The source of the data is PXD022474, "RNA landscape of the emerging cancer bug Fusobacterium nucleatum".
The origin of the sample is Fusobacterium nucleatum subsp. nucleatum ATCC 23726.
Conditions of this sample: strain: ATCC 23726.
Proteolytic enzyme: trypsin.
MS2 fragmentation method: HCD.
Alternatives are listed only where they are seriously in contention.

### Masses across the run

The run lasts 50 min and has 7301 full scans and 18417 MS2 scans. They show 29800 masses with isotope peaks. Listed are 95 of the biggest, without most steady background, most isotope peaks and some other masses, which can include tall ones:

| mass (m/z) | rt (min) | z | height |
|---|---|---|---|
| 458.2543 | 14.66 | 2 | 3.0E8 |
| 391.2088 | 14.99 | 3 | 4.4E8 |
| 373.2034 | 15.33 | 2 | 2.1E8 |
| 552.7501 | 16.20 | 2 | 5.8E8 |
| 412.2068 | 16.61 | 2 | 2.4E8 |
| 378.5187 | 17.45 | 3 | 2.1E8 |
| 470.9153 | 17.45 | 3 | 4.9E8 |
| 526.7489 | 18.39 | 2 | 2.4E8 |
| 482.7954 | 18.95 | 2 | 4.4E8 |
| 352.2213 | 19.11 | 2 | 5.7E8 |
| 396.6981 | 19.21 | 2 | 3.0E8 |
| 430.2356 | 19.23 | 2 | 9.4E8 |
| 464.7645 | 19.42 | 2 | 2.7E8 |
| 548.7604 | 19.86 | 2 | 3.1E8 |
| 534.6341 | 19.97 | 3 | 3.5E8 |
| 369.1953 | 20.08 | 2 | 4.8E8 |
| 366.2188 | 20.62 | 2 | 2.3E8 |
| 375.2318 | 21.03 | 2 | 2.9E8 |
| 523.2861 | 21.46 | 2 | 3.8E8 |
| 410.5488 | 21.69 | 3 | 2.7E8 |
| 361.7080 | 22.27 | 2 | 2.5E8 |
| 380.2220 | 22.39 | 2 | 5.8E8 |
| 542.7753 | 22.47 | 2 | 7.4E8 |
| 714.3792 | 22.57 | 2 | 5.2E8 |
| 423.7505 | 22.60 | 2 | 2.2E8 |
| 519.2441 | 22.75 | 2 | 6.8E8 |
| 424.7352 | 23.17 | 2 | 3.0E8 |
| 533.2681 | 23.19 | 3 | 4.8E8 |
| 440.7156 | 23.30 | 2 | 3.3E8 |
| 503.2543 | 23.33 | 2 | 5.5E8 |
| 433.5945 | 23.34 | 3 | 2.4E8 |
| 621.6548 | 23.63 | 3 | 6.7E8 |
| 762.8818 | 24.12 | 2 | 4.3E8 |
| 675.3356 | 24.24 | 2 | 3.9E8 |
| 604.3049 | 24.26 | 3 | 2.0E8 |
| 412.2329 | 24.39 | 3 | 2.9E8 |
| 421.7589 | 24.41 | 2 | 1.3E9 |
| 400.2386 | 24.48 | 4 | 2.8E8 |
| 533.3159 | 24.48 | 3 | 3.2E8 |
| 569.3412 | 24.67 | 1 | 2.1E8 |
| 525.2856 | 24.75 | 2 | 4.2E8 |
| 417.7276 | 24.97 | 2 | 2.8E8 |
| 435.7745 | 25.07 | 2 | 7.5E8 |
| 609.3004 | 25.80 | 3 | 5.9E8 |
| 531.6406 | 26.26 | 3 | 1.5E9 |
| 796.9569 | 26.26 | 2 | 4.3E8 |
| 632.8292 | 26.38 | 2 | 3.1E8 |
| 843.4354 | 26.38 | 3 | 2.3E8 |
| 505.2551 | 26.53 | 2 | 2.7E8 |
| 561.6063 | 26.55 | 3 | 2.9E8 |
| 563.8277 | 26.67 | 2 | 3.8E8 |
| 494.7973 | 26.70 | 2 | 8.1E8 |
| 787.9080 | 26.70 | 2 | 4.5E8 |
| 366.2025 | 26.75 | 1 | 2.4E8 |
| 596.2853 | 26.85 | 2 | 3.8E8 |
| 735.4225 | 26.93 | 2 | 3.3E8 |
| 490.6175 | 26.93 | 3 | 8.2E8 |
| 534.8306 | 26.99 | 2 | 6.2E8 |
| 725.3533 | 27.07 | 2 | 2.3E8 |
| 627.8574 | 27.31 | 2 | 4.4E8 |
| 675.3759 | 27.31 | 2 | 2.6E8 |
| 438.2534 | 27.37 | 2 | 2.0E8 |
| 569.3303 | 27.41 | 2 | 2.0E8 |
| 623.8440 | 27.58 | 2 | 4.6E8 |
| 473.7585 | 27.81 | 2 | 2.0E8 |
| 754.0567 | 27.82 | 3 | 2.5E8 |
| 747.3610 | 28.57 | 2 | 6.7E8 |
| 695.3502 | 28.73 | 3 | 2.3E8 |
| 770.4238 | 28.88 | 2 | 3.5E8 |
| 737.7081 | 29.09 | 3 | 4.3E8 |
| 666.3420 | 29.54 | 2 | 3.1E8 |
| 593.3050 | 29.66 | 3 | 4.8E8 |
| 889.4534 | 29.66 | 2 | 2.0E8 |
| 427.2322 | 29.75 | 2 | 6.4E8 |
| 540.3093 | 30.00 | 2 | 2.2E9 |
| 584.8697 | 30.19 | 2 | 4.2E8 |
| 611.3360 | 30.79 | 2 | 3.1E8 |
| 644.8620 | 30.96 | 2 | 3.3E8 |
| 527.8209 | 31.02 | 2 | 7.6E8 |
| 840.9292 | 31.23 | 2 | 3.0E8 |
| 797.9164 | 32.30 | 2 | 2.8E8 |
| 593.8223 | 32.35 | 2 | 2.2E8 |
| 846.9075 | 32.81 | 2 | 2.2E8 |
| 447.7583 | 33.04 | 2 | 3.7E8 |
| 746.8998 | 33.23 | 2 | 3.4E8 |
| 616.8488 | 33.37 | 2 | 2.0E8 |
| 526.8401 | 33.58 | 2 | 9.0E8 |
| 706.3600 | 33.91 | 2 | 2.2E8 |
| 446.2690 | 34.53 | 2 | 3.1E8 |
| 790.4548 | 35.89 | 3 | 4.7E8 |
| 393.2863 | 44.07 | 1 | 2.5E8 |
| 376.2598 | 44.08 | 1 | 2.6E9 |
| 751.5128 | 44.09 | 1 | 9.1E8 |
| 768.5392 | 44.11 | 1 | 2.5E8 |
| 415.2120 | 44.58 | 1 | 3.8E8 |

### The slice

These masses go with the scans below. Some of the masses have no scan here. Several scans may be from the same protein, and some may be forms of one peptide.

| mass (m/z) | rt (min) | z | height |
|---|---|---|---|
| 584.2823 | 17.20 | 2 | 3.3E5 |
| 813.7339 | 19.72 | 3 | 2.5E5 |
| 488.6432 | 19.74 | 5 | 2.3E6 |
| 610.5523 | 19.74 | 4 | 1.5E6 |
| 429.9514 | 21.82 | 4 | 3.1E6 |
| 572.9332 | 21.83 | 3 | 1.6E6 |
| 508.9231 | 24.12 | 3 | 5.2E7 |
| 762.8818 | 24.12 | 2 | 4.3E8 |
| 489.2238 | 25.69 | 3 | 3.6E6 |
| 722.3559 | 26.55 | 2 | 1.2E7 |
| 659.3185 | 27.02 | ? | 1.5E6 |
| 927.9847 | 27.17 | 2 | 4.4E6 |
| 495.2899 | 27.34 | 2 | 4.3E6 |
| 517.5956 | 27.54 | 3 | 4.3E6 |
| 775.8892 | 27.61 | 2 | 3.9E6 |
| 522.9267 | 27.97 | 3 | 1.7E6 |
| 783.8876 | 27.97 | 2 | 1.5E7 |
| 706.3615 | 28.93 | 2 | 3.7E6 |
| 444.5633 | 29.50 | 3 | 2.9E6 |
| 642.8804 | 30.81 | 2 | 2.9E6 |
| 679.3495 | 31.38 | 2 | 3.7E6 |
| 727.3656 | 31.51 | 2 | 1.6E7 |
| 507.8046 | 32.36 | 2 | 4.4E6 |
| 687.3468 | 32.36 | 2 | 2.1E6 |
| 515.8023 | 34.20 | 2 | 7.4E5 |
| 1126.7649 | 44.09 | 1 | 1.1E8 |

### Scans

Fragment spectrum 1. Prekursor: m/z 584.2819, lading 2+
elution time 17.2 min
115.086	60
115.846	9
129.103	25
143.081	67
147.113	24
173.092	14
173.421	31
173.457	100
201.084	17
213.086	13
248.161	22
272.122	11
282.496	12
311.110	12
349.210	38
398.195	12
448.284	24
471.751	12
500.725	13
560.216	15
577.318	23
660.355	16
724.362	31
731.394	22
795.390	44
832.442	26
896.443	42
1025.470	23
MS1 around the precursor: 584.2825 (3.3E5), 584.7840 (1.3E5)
Peak assignments: y1 +K = 147.113; y2 +T = 248.161; y3 +T = 349.210; y4 +V = 448.284; y5 +E = 577.318; y6 +M(ox) = 724.362; y7 +A = 795.390; y7++ = 398.195; y8 +T = 896.443; y9 +E = 1025.470; b2 +AA = 143.081; b3 +E = 272.122; y1-H2O = 129.103; y6-CH4SO = 660.355; y7-CH4SO = 731.394; y8-CH4SO = 832.442; a2 = 115.086; int(TA) = 173.092
Best hit: AAETAM(ox)EVTTK [99%]

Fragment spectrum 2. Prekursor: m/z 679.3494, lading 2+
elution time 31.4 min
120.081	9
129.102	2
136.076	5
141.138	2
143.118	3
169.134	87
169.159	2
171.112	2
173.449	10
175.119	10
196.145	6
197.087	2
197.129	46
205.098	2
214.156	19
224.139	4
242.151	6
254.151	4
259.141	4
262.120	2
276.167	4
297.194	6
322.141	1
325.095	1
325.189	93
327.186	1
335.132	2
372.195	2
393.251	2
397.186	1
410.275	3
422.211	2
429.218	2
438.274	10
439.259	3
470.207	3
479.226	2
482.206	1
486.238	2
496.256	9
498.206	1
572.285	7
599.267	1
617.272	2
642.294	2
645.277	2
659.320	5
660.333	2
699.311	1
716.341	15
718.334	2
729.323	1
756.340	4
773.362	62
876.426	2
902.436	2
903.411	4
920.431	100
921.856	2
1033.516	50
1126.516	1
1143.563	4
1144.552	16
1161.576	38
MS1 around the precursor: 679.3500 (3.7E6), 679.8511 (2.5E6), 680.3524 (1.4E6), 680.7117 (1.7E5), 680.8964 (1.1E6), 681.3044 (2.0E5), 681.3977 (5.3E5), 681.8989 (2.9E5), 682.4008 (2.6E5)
Peak assignments: y1 +R = 175.119; y2 +T = 276.167; y4 +GY = 496.256; y5 +Y = 659.320; y6 +G = 716.341; y7 +G = 773.362; y8 +F = 920.431; y9 +I = 1033.516; y10 +Q = 1161.576; b2 +(+26)-AV = 197.129; b3 +Q = 325.189; b4 +I = 438.274; y2-NH3 = 259.141; y4-NH3 = 479.226; y5-NH3 = 642.294; y6-NH3 = 699.311; y7-NH3 = 756.340; y8-NH3 = 903.411; y10-H2O = 1143.563; y10-NH3 = 1144.552; y10-H2O++ = 572.285; a2 = 169.134; a3 = 297.194; int(FG) = 205.098; int(QI-CO) = 214.156; int(QI) = 242.151; int(FGG) = 262.120; int(GYT) = 322.141; immonium F = 120.081; immonium Y = 136.076
Best hit: (+26)-AVQIFGGYGYTR [85%]

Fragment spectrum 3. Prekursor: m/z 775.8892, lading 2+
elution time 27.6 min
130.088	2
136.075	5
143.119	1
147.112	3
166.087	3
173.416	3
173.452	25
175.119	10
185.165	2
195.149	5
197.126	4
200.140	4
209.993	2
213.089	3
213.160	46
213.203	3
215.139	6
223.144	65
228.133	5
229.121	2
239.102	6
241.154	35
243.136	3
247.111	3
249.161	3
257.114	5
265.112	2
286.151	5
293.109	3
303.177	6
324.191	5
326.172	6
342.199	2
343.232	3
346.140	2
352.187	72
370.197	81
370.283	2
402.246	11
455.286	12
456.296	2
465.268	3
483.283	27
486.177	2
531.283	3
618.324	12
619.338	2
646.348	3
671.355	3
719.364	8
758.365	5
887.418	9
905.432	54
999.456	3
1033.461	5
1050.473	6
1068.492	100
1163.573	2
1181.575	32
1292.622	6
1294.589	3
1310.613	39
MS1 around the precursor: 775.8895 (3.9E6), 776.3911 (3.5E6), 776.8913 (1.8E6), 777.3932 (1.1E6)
Peak assignments: y1 +R = 175.119; y2 +Q = 303.177; y3 +V = 402.246; y4 +E = 531.283; y5 +S = 618.324; y6 +T = 719.364; y8 +EG = 905.432; y9 +Y = 1068.492; y10 +I = 1181.575; y11 +E = 1310.613; b2 +(+26)-IT = 241.154; b3 +E = 370.197; b4 +I = 483.283; b5 +Y = 646.348; y2-NH3 = 286.151; y8-H2O = 887.418; y9-H2O = 1050.473; y10-H2O = 1163.573; y11-H2O = 1292.622; b2-H2O = 223.144; b3-H2O = 352.187; b4-H2O = 465.268; a2 = 213.160; a3 = 342.199; a4 = 455.286; int(VQ-CO) = 200.140; int(EI-CO) = 215.139; int(VQ) = 228.133; int(EI) = 243.136; immonium Y = 136.075
Best hit: (+26)-ITEIYEGTSEVQR [85%]

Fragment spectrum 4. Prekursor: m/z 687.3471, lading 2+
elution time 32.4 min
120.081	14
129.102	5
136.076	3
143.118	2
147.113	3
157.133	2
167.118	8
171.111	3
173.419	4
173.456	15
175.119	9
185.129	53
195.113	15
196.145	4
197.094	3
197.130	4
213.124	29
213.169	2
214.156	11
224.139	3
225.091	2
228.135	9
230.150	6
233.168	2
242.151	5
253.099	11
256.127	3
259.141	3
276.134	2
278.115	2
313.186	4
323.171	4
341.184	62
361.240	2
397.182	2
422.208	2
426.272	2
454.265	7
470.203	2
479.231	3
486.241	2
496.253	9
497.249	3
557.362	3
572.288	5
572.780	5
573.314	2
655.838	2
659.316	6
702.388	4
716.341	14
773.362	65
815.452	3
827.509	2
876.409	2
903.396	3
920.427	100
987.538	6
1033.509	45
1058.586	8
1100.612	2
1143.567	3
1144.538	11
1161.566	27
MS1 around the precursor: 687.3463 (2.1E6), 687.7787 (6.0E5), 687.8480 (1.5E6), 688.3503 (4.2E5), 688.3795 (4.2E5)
Relative to scan 2, the neutral mass is about 16.00 Da heavier. Recurring here: that scan's y1, y4, y5, y6, y7, y8, y9 and y10. Shifted by that mass: scan 2's b2 to 213.124, b3 to 341.184, b4 to 454.265.
Peak assignments: y1 +R = 175.119; y4 +GYT = 496.253; y5 +Y = 659.316; y6 +G = 716.341; y7 +G = 773.362; y8 +F = 920.427; y9 +I = 1033.509; y10 +Q = 1161.566; b2 +(ac)-AV = 213.124; b3 +Q = 341.184; b4 +I = 454.265; y2-NH3 = 259.141; y3-NH3 = 422.208; y4-NH3 = 479.231; y8-NH3 = 903.396; y10-H2O = 1143.567; y10-NH3 = 1144.538; y10-H2O++ = 572.288; y10-NH3++ = 572.780; b2-H2O = 195.113; b3-H2O = 323.171; a2 = 185.129; a3 = 313.186; a4 = 426.272; int(QI-CO) = 214.156; int(VQ) = 228.135; int(QI) = 242.151; int(GGY) = 278.115; immonium F = 120.081; immonium Y = 136.076
Best hit: (ac)-AVQIFGGYGYTR [80%]

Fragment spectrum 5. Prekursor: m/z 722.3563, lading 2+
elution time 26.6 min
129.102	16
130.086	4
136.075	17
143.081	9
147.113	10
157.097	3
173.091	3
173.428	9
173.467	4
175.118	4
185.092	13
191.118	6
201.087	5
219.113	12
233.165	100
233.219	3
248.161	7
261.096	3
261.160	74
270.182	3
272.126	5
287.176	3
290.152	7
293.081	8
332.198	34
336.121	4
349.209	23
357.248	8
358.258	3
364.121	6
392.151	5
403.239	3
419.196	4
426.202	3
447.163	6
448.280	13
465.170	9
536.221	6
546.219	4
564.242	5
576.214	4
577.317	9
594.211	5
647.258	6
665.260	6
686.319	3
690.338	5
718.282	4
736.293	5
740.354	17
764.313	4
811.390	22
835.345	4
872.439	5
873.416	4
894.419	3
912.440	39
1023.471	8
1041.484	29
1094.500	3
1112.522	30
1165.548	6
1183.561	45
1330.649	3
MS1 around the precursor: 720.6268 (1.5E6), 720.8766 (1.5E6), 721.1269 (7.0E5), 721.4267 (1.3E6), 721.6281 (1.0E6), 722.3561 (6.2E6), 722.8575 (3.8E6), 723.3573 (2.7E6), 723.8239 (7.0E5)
Against scan 1, this peptide measures about 276.15 Da heavier. Recurring here: that scan's y1, y2, y3, y4 and y5.
Peak assignments: y1 +K = 147.113; y2 +T = 248.161; y3 +T = 349.209; y4 +V = 448.280; y5 +E = 577.317; y6 +M(diox) = 740.354; y7 +A = 811.390; y8 +T = 912.440; y9 +E = 1041.484; y10 +A = 1112.522; y11 +A = 1183.561; b2 +LF = 261.160; b3 +A = 332.198; b4 +A = 403.239; y1-H2O = 129.102; y1-NH3 = 130.086; y8-H2O = 894.419; y9-H2O = 1023.471; y10-H2O = 1094.500; y11-H2O = 1165.548; a2 = 233.165; int(AA) = 143.081; int(TA) = 173.091; int(FA-CO) = 191.118; int(AE) = 201.087; int(FA) = 219.113; int(AAE) = 272.126; int(FAA) = 290.152; int(M(diox)E) = 293.081; int(AM(diox)E) = 364.121; int(M(diox)EV) = 392.151; int(FAAE) = 419.196; int(ETAM(diox)) = 465.170
Best hit: LFAAETAM(diox)EVTTK [90%]

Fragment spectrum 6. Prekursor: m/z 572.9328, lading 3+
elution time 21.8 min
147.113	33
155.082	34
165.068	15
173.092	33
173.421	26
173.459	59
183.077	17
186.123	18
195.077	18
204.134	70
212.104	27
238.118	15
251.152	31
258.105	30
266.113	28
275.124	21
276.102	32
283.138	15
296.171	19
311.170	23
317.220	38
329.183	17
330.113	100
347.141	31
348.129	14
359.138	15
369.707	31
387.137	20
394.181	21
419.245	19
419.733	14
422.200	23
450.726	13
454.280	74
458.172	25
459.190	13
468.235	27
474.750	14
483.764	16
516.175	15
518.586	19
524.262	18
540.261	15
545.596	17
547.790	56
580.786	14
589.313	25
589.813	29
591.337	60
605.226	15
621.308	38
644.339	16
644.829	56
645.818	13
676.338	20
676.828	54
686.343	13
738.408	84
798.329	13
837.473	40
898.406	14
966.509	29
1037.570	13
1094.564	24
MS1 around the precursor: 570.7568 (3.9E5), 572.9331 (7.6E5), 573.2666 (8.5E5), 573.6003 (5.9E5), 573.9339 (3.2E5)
Peak assignments: y1 +K = 147.113; y2 +G = 204.134; y3 +L = 317.220; y4 +H = 454.280; y5 +H = 591.337; y5++ = 296.171; y6 +F = 738.408; y6++ = 369.707; y7 +V = 837.473; y7++ = 419.245; y8 +E = 966.509; y8++ = 483.764; y9 +A = 1037.570; y10 +G = 1094.564; y10++ = 547.790; y11++ +M(ox) = 621.308; b3 +EAM(ox) = 348.129; y2-H2O = 186.123; y8-H2O++ = 474.750; y11-CH4SO++ = 589.313; y12-H2O++ = 676.338; y12-NH3++ = 676.828; b2-H2O = 183.077; b3-H2O = 330.113; b4-H2O = 458.172; a2 = 173.092; int(HL) = 251.152; int(HH) = 275.124; int(M(ox)Q) = 276.102; int(AM(ox)Q) = 347.141; y11-CH4SO++ isotope = 589.813
Best hit: EAM(ox)QM(ox)GAEVFHHLGK [99%]

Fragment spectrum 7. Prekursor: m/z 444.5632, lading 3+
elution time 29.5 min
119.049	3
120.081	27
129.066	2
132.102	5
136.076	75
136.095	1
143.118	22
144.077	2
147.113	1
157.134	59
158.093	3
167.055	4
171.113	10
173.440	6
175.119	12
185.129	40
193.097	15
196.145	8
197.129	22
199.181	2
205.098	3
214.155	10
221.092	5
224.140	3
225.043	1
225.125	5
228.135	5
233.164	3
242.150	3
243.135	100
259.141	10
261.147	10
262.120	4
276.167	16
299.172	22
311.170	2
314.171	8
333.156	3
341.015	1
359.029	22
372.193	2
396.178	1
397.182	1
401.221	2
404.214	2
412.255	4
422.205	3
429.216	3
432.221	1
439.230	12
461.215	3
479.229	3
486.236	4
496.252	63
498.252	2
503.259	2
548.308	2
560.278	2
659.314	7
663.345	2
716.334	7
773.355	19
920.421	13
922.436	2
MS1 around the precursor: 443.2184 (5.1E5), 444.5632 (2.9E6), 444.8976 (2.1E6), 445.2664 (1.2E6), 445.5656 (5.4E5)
Against scan 2, this peptide measures about 26.02 Da lighter. Recurring here: that scan's y1, y2, y4, y5, y6, y7 and y8. Shifted by that mass: that scan's b2 to 171.113, b3 to 299.172, b4 to 412.255.
Peak assignments: y1 +R = 175.119; y2 +T = 276.167; y3 +Y = 439.230; y4 +G = 496.252; y5 +Y = 659.314; y6 +G = 716.334; y7 +G = 773.355; y8 +F = 920.421; b2 +AV = 171.113; b3 +Q = 299.172; b4 +I = 412.255; y1-NH3 = 158.093; y2-NH3 = 259.141; y3-NH3 = 422.205; y4-NH3 = 479.229; a2 = 143.118; int(GY-CO) = 193.097; int(FG) = 205.098; int(QI-CO) = 214.155; int(GY) = 221.092; int(VQ) = 228.135; int(QI) = 242.150; int(FGG) = 262.120; immonium F = 120.081; immonium Y = 136.076
Best hit: AVQIFGGYGYTR [99%]

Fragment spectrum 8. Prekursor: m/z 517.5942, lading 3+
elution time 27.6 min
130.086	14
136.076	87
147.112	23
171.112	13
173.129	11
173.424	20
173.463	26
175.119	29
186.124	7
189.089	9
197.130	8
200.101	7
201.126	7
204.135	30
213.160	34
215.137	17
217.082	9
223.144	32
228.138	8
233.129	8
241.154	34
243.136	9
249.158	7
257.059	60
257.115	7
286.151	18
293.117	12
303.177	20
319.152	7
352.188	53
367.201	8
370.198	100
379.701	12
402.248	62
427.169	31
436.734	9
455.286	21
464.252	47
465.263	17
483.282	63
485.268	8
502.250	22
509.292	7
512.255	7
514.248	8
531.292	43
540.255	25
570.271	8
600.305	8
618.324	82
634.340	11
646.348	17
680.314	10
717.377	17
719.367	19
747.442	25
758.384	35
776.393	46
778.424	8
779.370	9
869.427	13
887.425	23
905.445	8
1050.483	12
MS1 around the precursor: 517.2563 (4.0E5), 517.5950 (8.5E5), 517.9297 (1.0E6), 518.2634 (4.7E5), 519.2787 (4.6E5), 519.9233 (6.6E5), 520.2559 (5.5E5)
The same neutral mass as scan 3, in a different charge state and at about the same time. The peaks in common include that scan's b5, y1, y2, y3, y4, y5, y6 and y8.
Peak assignments: y1 +R = 175.119; y2 +Q = 303.177; y3 +V = 402.248; y4 +E = 531.292; y5 +S = 618.324; y6 +T = 719.367; y7 +G = 776.393; y8 +E = 905.445; b2 +(+26)-IT = 241.154; b3 +E = 370.198; b4 +I = 483.282; b5 +Y = 646.348; y2-NH3 = 286.151; y5-H2O = 600.305; y7-H2O = 758.384; y7-H2O++ = 379.701; y8-H2O = 887.425; y9-H2O = 1050.483; b2-H2O = 223.144; b3-H2O = 352.188; b4-H2O = 465.263; a2 = 213.160; a4 = 455.286; int(TS) = 189.089; int(SE) = 217.082; int(EI) = 243.136; int(YE) = 293.117; immonium Y = 136.076
Best hit: (+26)-ITEIYEGTSEVQR [90%]

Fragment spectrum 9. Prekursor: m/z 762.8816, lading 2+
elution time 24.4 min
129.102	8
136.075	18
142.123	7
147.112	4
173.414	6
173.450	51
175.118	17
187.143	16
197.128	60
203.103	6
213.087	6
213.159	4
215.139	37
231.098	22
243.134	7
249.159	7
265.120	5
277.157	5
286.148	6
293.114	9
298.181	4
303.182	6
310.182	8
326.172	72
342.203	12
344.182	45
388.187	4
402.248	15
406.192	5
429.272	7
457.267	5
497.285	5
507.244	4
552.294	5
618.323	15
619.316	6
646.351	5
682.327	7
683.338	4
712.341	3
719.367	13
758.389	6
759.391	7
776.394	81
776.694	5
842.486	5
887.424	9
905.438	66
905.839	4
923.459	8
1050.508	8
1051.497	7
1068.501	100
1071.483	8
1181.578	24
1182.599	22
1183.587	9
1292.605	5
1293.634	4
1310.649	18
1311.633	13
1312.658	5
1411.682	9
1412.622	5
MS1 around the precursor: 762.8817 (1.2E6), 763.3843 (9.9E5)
Compared with scan 8, the neutral mass is about 26.01 Da lighter. Shared peaks include scan 8's y1, y2, y3, y5, y6, y7 and y8. Shifted by that mass: scan 8's b2 to 215.139, b3 to 344.182, b4 to 457.267.
Peak assignments: y1 +R = 175.118; y2 +Q = 303.182; y3 +V = 402.248; y5 +SE = 618.323; y6 +T = 719.367; y7 +G = 776.394; y8 +E = 905.438; y9 +Y = 1068.501; y10 +I = 1181.578; y12 +TE = 1411.682; b2 +IT = 215.139; b3 +E = 344.182; b4 +I = 457.267; y2-NH3 = 286.148; y7-H2O = 758.389; y8-H2O = 887.424; y11-H2O = 1292.605; b2-H2O = 197.128; b3-H2O = 326.172; a2 = 187.143; a4 = 429.272; int(TE-CO) = 203.103; int(TE-H2O) = 213.087; int(TE) = 231.098; int(EI) = 243.134; int(IY-CO) = 249.159; int(YE-CO) = 265.120; int(IY) = 277.157; int(YE) = 293.114; int(TEIY) = 507.244; immonium Y = 136.075
Best hit: ITEIYEGTSEVQR [99%]

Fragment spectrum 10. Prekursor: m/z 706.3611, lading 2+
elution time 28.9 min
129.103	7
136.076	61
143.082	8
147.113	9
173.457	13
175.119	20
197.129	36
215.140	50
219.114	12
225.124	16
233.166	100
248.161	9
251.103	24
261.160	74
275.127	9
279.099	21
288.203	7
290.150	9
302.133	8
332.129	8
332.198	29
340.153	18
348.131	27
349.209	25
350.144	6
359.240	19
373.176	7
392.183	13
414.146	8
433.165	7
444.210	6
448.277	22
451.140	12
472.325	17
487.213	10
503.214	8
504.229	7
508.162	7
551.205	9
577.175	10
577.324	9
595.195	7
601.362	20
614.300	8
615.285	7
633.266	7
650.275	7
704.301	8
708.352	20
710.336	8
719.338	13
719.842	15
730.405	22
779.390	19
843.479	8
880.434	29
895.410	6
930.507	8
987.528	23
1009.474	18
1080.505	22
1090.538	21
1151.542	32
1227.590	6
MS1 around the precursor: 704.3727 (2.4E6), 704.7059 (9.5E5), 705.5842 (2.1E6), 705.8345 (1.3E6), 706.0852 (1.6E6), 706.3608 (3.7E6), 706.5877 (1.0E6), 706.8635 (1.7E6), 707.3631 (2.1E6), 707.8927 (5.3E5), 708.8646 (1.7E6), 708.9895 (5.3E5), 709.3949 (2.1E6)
Against scan 5, the neutral mass is about 31.99 Da lighter. The peaks in common include that scan's b2, b3, y1, y2, y3, y4 and y5. Shifted by that mass: scan 5's y6 to 708.352, y7 to 779.390, y8 to 880.434, y9 to 1009.474.
Peak assignments: y1 +K = 147.113; y2 +T = 248.161; y3 +T = 349.209; y4 +V = 448.277; y5 +E = 577.324; y6 +M = 708.352; y7 +A = 779.390; y8 +T = 880.434; y9 +E = 1009.474; y10 +A = 1080.505; y11 +A = 1151.542; b2 +LF = 261.160; b3 +A = 332.198; y1-H2O = 129.103; a2 = 233.166; int(FAA) = 290.150; int(AET) = 302.133; int(AME) = 332.129
Best hit: LFAAETAMEVTTK [99%]

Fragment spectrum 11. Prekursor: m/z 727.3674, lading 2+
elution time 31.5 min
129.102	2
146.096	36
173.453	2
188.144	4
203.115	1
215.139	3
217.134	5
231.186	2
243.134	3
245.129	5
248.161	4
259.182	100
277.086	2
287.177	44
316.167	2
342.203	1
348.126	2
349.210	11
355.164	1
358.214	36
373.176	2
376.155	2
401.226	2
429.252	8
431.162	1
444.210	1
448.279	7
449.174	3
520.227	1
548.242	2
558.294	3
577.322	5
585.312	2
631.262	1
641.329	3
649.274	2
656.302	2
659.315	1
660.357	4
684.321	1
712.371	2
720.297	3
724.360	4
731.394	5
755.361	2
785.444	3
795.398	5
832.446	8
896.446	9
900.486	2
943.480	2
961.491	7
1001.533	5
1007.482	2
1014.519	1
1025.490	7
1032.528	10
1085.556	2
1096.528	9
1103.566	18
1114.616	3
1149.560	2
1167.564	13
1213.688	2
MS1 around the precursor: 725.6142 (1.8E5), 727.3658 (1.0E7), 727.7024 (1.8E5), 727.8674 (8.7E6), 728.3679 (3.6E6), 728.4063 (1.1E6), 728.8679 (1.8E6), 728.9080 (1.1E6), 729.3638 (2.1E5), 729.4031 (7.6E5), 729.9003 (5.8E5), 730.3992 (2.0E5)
Compared with scan 10, the neutral mass is about 42.01 Da heavier. The peaks in common include that scan's y2, y3, y4 and y5.
Peak assignments: y2 +TK = 248.161; y3 +T = 349.210; y4 +V = 448.279; y5 +E = 577.322; y6 +M(ox) = 724.360; y7 +A = 795.398; y8 +T = 896.446; y9 +E = 1025.490; y10 +A = 1096.528; y11 +A = 1167.564; b2 +(+26)-LF = 287.177; b3 +A = 358.214; b4 +A = 429.252; b5 +E = 558.294; y1-H2O = 129.102; y6-CH4SO = 660.357; y7-CH4SO = 731.394; y8-CH4SO = 832.446; y9-CH4SO = 961.491; y9-H2O = 1007.482; y10-CH4SO = 1032.528; y11-CH4SO = 1103.566; y11-H2O = 1149.560; b6-H2O = 641.329; b7-H2O = 712.371; a2 = 259.182; int(M(ox)E) = 277.086; int(AM(ox)E) = 348.126; int(AAET) = 373.176; int(M(ox)EV) = 376.155; int(ETAM(ox)) = 449.174
Best hit: (+26)-LFAAETAM(ox)EVTTK [85%]

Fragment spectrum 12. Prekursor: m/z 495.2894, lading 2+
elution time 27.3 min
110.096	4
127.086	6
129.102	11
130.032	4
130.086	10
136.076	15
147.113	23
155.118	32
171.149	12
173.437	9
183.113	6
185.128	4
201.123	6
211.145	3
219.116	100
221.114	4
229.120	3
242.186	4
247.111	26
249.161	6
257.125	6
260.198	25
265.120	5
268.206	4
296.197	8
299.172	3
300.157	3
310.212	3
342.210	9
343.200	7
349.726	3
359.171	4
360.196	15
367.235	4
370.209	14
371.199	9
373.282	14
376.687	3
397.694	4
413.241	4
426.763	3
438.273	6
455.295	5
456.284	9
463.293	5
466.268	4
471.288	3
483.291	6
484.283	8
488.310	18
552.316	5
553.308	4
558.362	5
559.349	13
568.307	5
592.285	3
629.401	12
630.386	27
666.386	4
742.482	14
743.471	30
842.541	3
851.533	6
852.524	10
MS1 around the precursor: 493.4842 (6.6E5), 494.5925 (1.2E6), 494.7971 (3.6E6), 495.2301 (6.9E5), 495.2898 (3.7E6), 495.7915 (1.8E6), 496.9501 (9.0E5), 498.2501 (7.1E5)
Peak assignments: y1 +K = 147.113; y2 +I = 260.198; y3 +I = 373.282; y4 +N(deam) = 488.310; y5 +A = 559.349; y6 +A = 630.386; y7 +I = 743.471; y8 +V = 842.541; b2 +M(ox)V = 247.111; b3 +I = 360.196; y1-H2O = 129.102; y1-NH3 = 130.086; y2-H2O = 242.186; y4-NH3 = 471.288; b2-CH4SO = 183.113; b3-CH4SO = 296.197; b4-CH4SO = 367.235; b5-CH4SO = 438.273; b7-CH4SO = 666.386; a2 = 219.116; prec-CH4SO++ = 463.293; int(IA) = 185.128; int(N(deam)I-CO) = 201.123; int(N(deam)I) = 229.120; int(AN(deam)I) = 300.157; int(AN(deam)II) = 413.241
Best hit: M(ox)VIAAN(deam)IIK [99%]

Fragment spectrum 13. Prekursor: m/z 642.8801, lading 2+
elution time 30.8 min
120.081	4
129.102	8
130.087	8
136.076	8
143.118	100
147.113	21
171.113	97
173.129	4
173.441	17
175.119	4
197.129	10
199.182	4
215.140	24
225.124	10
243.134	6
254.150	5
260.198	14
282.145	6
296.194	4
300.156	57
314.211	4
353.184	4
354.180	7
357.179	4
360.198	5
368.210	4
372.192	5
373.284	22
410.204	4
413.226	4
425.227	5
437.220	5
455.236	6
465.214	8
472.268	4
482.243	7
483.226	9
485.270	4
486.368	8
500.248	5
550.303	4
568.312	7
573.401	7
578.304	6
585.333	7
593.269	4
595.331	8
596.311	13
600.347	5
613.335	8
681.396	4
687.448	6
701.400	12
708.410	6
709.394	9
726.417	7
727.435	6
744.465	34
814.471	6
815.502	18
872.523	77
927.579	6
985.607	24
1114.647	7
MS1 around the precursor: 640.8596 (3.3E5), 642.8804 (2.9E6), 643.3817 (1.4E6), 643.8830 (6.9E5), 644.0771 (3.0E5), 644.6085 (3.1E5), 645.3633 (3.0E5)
Peak assignments: y1 +K = 147.113; y2 +I = 260.198; y3 +L = 373.284; y4 +I = 486.368; y5 +S = 573.401; y6 +N = 687.448; y7 +G = 744.465; y8 +A = 815.502; y9 +G = 872.523; y10 +L = 985.607; y11 +E = 1114.647; b2 +GI = 171.113; b3 +E = 300.156; y1-H2O = 129.102; y1-NH3 = 130.087; y7-NH3 = 727.435; b3-H2O = 282.145; a2 = 143.118; int(IE-CO) = 215.140; int(IE-H2O) = 225.124; int(IE) = 243.134; int(SIL) = 314.211; int(GNSI) = 372.192
Best hit: GIELGAGNSILIK [99%]

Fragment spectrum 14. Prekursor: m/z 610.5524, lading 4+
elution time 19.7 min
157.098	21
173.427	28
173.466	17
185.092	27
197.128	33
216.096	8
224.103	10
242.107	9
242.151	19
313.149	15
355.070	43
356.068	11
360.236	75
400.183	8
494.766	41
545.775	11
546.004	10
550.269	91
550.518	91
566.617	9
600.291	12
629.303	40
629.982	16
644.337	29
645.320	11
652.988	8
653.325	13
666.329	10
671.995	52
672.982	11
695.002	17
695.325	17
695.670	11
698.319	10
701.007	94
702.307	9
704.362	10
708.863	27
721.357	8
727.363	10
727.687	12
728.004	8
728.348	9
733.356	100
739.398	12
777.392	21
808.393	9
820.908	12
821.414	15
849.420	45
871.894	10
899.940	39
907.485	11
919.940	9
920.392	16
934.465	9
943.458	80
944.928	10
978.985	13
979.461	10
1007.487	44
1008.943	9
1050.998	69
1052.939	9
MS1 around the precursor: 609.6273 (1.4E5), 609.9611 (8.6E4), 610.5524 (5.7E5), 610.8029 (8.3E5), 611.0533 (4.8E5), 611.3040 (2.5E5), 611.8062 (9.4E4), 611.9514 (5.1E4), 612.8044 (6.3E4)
Peak assignments: y3 +KGR = 360.236; y8++ = 494.766; y11++ +AVE = 644.337; y12++ +E = 708.863; y13++ +H = 777.392; y14++ +S = 820.908; y15++ +G = 849.420; y15+++ = 566.617; y16++ +T = 899.940; y16+++ = 600.291; y17++ +S = 943.458; y17+++ = 629.303; y18++ +A = 978.985; y18+++ = 652.988; y19++ +G = 1007.487; y19+++ = 671.995; y20++ +S = 1050.998; y20+++ = 701.007; y21+++ +P = 733.356; y21++++ = 550.269; b3 +AAV = 242.151; y6-NH3 = 702.307; y17-H2O++ = 934.465; int(PS-CO) = 157.098; int(PS) = 185.092; int(VP) = 197.128; int(PSGAS) = 400.183; y21++++ isotope = 550.518; y18+++ isotope = 653.325; y14++ isotope = 821.414
Best hit: AAVPSGASTGSHEAVELRDEDKGR [99%]

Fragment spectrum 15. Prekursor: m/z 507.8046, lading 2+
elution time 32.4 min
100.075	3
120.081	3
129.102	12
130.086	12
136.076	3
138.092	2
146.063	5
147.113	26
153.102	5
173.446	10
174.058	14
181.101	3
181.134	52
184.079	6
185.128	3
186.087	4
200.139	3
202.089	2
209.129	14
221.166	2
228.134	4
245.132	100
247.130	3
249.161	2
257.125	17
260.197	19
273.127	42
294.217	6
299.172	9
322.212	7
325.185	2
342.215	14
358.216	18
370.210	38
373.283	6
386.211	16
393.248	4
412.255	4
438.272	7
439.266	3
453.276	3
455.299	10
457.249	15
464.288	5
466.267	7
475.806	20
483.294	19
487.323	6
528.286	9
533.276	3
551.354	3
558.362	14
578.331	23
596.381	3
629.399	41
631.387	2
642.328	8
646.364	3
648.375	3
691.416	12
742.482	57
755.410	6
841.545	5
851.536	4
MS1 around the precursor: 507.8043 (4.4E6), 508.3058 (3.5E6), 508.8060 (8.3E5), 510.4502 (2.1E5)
Compared with scan 12, this peptide measures about 25.03 Da heavier. Recurring here: scan 12's y1, y2 and y3.
Peak assignments: y1 +K = 147.113; y2 +I = 260.197; y3 +I = 373.283; y4 +N = 487.323; y5 +A = 558.362; y6 +A = 629.399; y7 +I = 742.482; y8 +V = 841.545; b1 +(+26)-M(ox) = 174.058; b2 +V = 273.127; b3 +I = 386.211; b4 +A = 457.249; b5 +A = 528.286; b6 +N = 642.328; b7 +I = 755.410; y1-H2O = 129.102; y1-NH3 = 130.086; b2-CH4SO = 209.129; b3-CH4SO = 322.212; b4-CH4SO = 393.248; b5-CH4SO = 464.288; b6-CH4SO = 578.331; b7-CH4SO = 691.416; a1 = 146.063; a2 = 245.132; a3 = 358.216; prec-CH4SO++ = 475.806; int(IA) = 185.128; int(AN) = 186.087; int(NI-CO) = 200.139; int(NI) = 228.134; int(AAN) = 257.125; int(ANI) = 299.172; int(IAAN) = 370.210; int(ANII) = 412.255
Best hit: (+26)-M(ox)VIAANIIK [90%]

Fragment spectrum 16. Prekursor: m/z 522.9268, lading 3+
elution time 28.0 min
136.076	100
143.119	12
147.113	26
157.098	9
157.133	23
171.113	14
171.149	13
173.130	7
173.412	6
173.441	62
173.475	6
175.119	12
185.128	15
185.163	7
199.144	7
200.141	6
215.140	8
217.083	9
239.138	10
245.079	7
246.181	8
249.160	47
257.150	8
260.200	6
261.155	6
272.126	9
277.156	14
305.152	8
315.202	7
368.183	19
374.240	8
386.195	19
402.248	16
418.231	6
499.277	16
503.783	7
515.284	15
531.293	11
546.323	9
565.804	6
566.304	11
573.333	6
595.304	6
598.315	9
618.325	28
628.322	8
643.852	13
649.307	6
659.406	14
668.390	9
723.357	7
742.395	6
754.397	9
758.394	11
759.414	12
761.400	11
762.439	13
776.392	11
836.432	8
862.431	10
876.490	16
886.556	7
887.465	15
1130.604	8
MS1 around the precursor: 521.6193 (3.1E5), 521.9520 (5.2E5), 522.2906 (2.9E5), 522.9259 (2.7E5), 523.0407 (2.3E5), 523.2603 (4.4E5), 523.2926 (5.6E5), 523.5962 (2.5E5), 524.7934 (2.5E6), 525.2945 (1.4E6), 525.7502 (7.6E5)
Against scan 9, the neutral mass is about 42.01 Da heavier. Shared peaks include that scan's y1, y3, y5 and y7. Moved by the same mass: that scan's b2 to 257.150, b3 to 386.195, b4 to 499.277.
Peak assignments: y1 +R = 175.119; y3 +VQ = 402.248; y4 +E = 531.293; y5 +S = 618.325; y7 +GT = 776.392; b2 +(ac)-IT = 257.150; b3 +E = 386.195; b4 +I = 499.277; y7-H2O = 758.394; b2-H2O = 239.138; b3-H2O = 368.183; immonium Y = 136.076
Best hit: (ac)-ITEIYEGTSEVQR [85%]

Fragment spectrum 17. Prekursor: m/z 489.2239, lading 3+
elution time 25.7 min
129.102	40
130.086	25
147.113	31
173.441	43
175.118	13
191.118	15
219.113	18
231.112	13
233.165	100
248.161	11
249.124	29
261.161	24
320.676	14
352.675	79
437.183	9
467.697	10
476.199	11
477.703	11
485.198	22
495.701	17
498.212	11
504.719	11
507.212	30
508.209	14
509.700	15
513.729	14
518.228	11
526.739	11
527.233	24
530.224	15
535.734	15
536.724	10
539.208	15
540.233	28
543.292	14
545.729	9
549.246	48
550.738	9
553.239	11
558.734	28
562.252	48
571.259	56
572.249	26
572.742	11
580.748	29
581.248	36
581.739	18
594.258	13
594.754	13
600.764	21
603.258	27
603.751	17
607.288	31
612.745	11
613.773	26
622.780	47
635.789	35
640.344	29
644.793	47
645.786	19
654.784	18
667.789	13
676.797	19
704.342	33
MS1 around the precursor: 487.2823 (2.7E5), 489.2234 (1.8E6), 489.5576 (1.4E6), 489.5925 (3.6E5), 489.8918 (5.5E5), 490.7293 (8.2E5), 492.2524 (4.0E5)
Peak assignments: y1 +K = 147.113; y2 +T = 248.161; y8++ = 467.697; y11++ +AAE = 603.258; y12++ +F = 676.797; b2 +LF = 261.161; y1-H2O = 129.102; y1-NH3 = 130.086; y10-H2O++ = 558.734; y11-CH4SO++ = 571.259; y11-H2O++ = 594.258; y12-CH4SO++ = 644.793; y12-H2O++ = 667.789; a2 = 233.165
Best hit: LFAAETAM(ox)EVTTK + a calcium ion in place of two protons (+37.947 Da) (site open) [35%]

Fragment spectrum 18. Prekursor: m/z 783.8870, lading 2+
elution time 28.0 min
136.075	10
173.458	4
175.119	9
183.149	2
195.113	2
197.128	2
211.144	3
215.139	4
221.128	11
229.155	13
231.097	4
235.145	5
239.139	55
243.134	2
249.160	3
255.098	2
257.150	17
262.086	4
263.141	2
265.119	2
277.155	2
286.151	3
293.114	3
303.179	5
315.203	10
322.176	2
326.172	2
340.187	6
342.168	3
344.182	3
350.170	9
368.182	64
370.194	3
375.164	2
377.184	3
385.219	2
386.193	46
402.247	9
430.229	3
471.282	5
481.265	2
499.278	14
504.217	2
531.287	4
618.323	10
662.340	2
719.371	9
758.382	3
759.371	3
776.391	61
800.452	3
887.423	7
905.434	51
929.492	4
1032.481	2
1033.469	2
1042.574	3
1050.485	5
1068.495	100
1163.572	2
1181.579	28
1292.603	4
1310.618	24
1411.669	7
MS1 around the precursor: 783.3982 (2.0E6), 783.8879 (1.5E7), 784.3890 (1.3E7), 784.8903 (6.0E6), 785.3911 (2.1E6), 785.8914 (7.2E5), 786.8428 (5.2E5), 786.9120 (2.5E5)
The same neutral mass as scan 16, in a different charge state and at about the same time. Recurring here: scan 16's b2, b3, b4, y1, y3, y4, y5 and y7.
Peak assignments: y1 +R = 175.119; y2 +Q = 303.179; y3 +V = 402.247; y4 +E = 531.287; y5 +S = 618.323; y6 +T = 719.371; y7 +G = 776.391; y8 +E = 905.434; y9 +Y = 1068.495; y10 +I = 1181.579; y11 +E = 1310.618; y12 +T = 1411.669; b2 +(ac)-IT = 257.150; b3 +E = 386.193; b4 +I = 499.278; b5 +Y = 662.340; y2-NH3 = 286.151; y3-NH3 = 385.219; y7-H2O = 758.382; y7-NH3 = 759.371; y8-H2O = 887.423; y9-H2O = 1050.485; y10-H2O = 1163.572; y11-H2O = 1292.603; b2-H2O = 239.139; b3-H2O = 368.182; b4-H2O = 481.265; a2 = 229.155; a4 = 471.282; int(EI-CO) = 215.139; int(TE) = 231.097; int(EI) = 243.134; int(IY-CO) = 249.160; int(YE-CO) = 265.119; int(IY) = 277.155; int(YE) = 293.114; int(TEI-H2O) = 326.172; int(TEI) = 344.182; immonium Y = 136.075
Best hit: (ac)-ITEIYEGTSEVQR [90%]

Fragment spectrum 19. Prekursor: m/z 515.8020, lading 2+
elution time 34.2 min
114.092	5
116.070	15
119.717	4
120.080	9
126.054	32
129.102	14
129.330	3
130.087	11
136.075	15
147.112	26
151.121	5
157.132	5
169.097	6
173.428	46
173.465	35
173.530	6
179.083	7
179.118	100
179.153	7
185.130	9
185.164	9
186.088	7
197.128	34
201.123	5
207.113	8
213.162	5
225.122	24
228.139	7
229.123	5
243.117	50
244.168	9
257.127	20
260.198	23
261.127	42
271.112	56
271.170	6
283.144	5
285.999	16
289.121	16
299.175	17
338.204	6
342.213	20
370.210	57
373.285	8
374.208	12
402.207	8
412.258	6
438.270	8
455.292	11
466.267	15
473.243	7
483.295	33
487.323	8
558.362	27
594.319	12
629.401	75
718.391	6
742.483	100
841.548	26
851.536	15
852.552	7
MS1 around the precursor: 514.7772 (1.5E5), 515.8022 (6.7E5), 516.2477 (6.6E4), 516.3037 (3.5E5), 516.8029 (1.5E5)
Compared with scan 15, this peptide measures about 15.99 Da heavier. The peaks in common include scan 15's y1, y2, y3, y4, y5, y6, y7 and y8. Moved by the same mass: scan 15's b2 to 289.121, b3 to 402.207, b4 to 473.243.
Peak assignments: y1 +K = 147.112; y2 +I = 260.198; y3 +I = 373.285; y4 +N = 487.323; y4++ = 244.168; y5 +A = 558.362; y6 +A = 629.401; y7 +I = 742.483; y8 +V = 841.548; b2 +(ac)-M(ox)V = 289.121; b3 +I = 402.207; b4 +A = 473.243; y1-H2O = 129.102; y1-NH3 = 130.087; y5-NH3++ = 271.170; b2-CH4SO = 225.122; b2-H2O = 271.112; a2 = 261.127; a3 = 374.208; int(AAN) = 257.127; int(IAAN) = 370.210; int(ANII) = 412.258
Best hit: (ac)-M(ox)VIAANIIK [90%]

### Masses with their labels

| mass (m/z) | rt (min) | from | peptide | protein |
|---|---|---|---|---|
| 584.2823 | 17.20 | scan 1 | AAETAM(ox)EVTTK | bcd2 |
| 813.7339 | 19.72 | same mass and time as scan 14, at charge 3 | AAVPSGASTGSHEAVELRDEDKGR | eno |
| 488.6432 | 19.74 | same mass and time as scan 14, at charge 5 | AAVPSGASTGSHEAVELRDEDKGR | eno |
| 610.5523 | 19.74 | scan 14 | AAVPSGASTGSHEAVELRDEDKGR | eno |
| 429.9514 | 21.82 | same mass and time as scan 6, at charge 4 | EAM(ox)QM(ox)GAEVFHHLGK | eno |
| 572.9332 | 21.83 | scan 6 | EAM(ox)QM(ox)GAEVFHHLGK | eno |
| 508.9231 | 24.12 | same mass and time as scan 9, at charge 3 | ITEIYEGTSEVQR | bcd2 |
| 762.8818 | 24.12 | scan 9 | ITEIYEGTSEVQR | bcd2 |
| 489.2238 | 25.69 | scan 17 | LFAAETAM(ox)EVTTK and a calcium ion in place of two protons (+37.947 Da), position not fixed by the fragments (only a guess) | bcd2, if the peptide is right |
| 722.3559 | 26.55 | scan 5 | LFAAETAM(diox)EVTTK | bcd2 |
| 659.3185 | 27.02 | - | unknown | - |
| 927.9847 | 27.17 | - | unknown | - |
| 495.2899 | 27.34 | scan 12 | M(ox)VIAAN(deam)IIK | bcd2 |
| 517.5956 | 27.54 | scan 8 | (+26)-ITEIYEGTSEVQR | bcd2 |
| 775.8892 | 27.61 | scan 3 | (+26)-ITEIYEGTSEVQR | bcd2 |
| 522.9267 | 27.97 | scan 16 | (ac)-ITEIYEGTSEVQR | bcd2 |
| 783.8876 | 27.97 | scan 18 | (ac)-ITEIYEGTSEVQR | bcd2 |
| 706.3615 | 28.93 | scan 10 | LFAAETAMEVTTK | bcd2 |
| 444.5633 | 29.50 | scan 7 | AVQIFGGYGYTR | bcd2 |
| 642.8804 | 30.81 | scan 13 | GIELGAGNSILIK | eno |
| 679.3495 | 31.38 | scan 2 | (+26)-AVQIFGGYGYTR | bcd2 |
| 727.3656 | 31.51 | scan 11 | (+26)-LFAAETAM(ox)EVTTK | bcd2 |
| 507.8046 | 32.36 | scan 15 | (+26)-M(ox)VIAANIIK | bcd2 |
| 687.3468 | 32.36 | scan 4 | (ac)-AVQIFGGYGYTR (uncertain) | bcd2, if the peptide is right |
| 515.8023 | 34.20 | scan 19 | (ac)-M(ox)VIAANIIK | bcd2 |
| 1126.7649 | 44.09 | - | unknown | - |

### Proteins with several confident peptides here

- Scans 1, 2, 3, 5, 7, 8, 9, 10, 11, 12, 15, 16, 18 and 19: 5 peptides of Acyl-CoA dehydrogenase, C-terminal domain protein (bcd2, D5RDU9). These scans cover residues 323-347 and 360-381 of its 381 residues. Scans 4 and 17 may belong here too.
- Scans 6, 13 and 14: 3 peptides of Enolase (eno, Q8RI55). These scans cover residues 35-58, 177-191 and 331-343 of its 434 residues.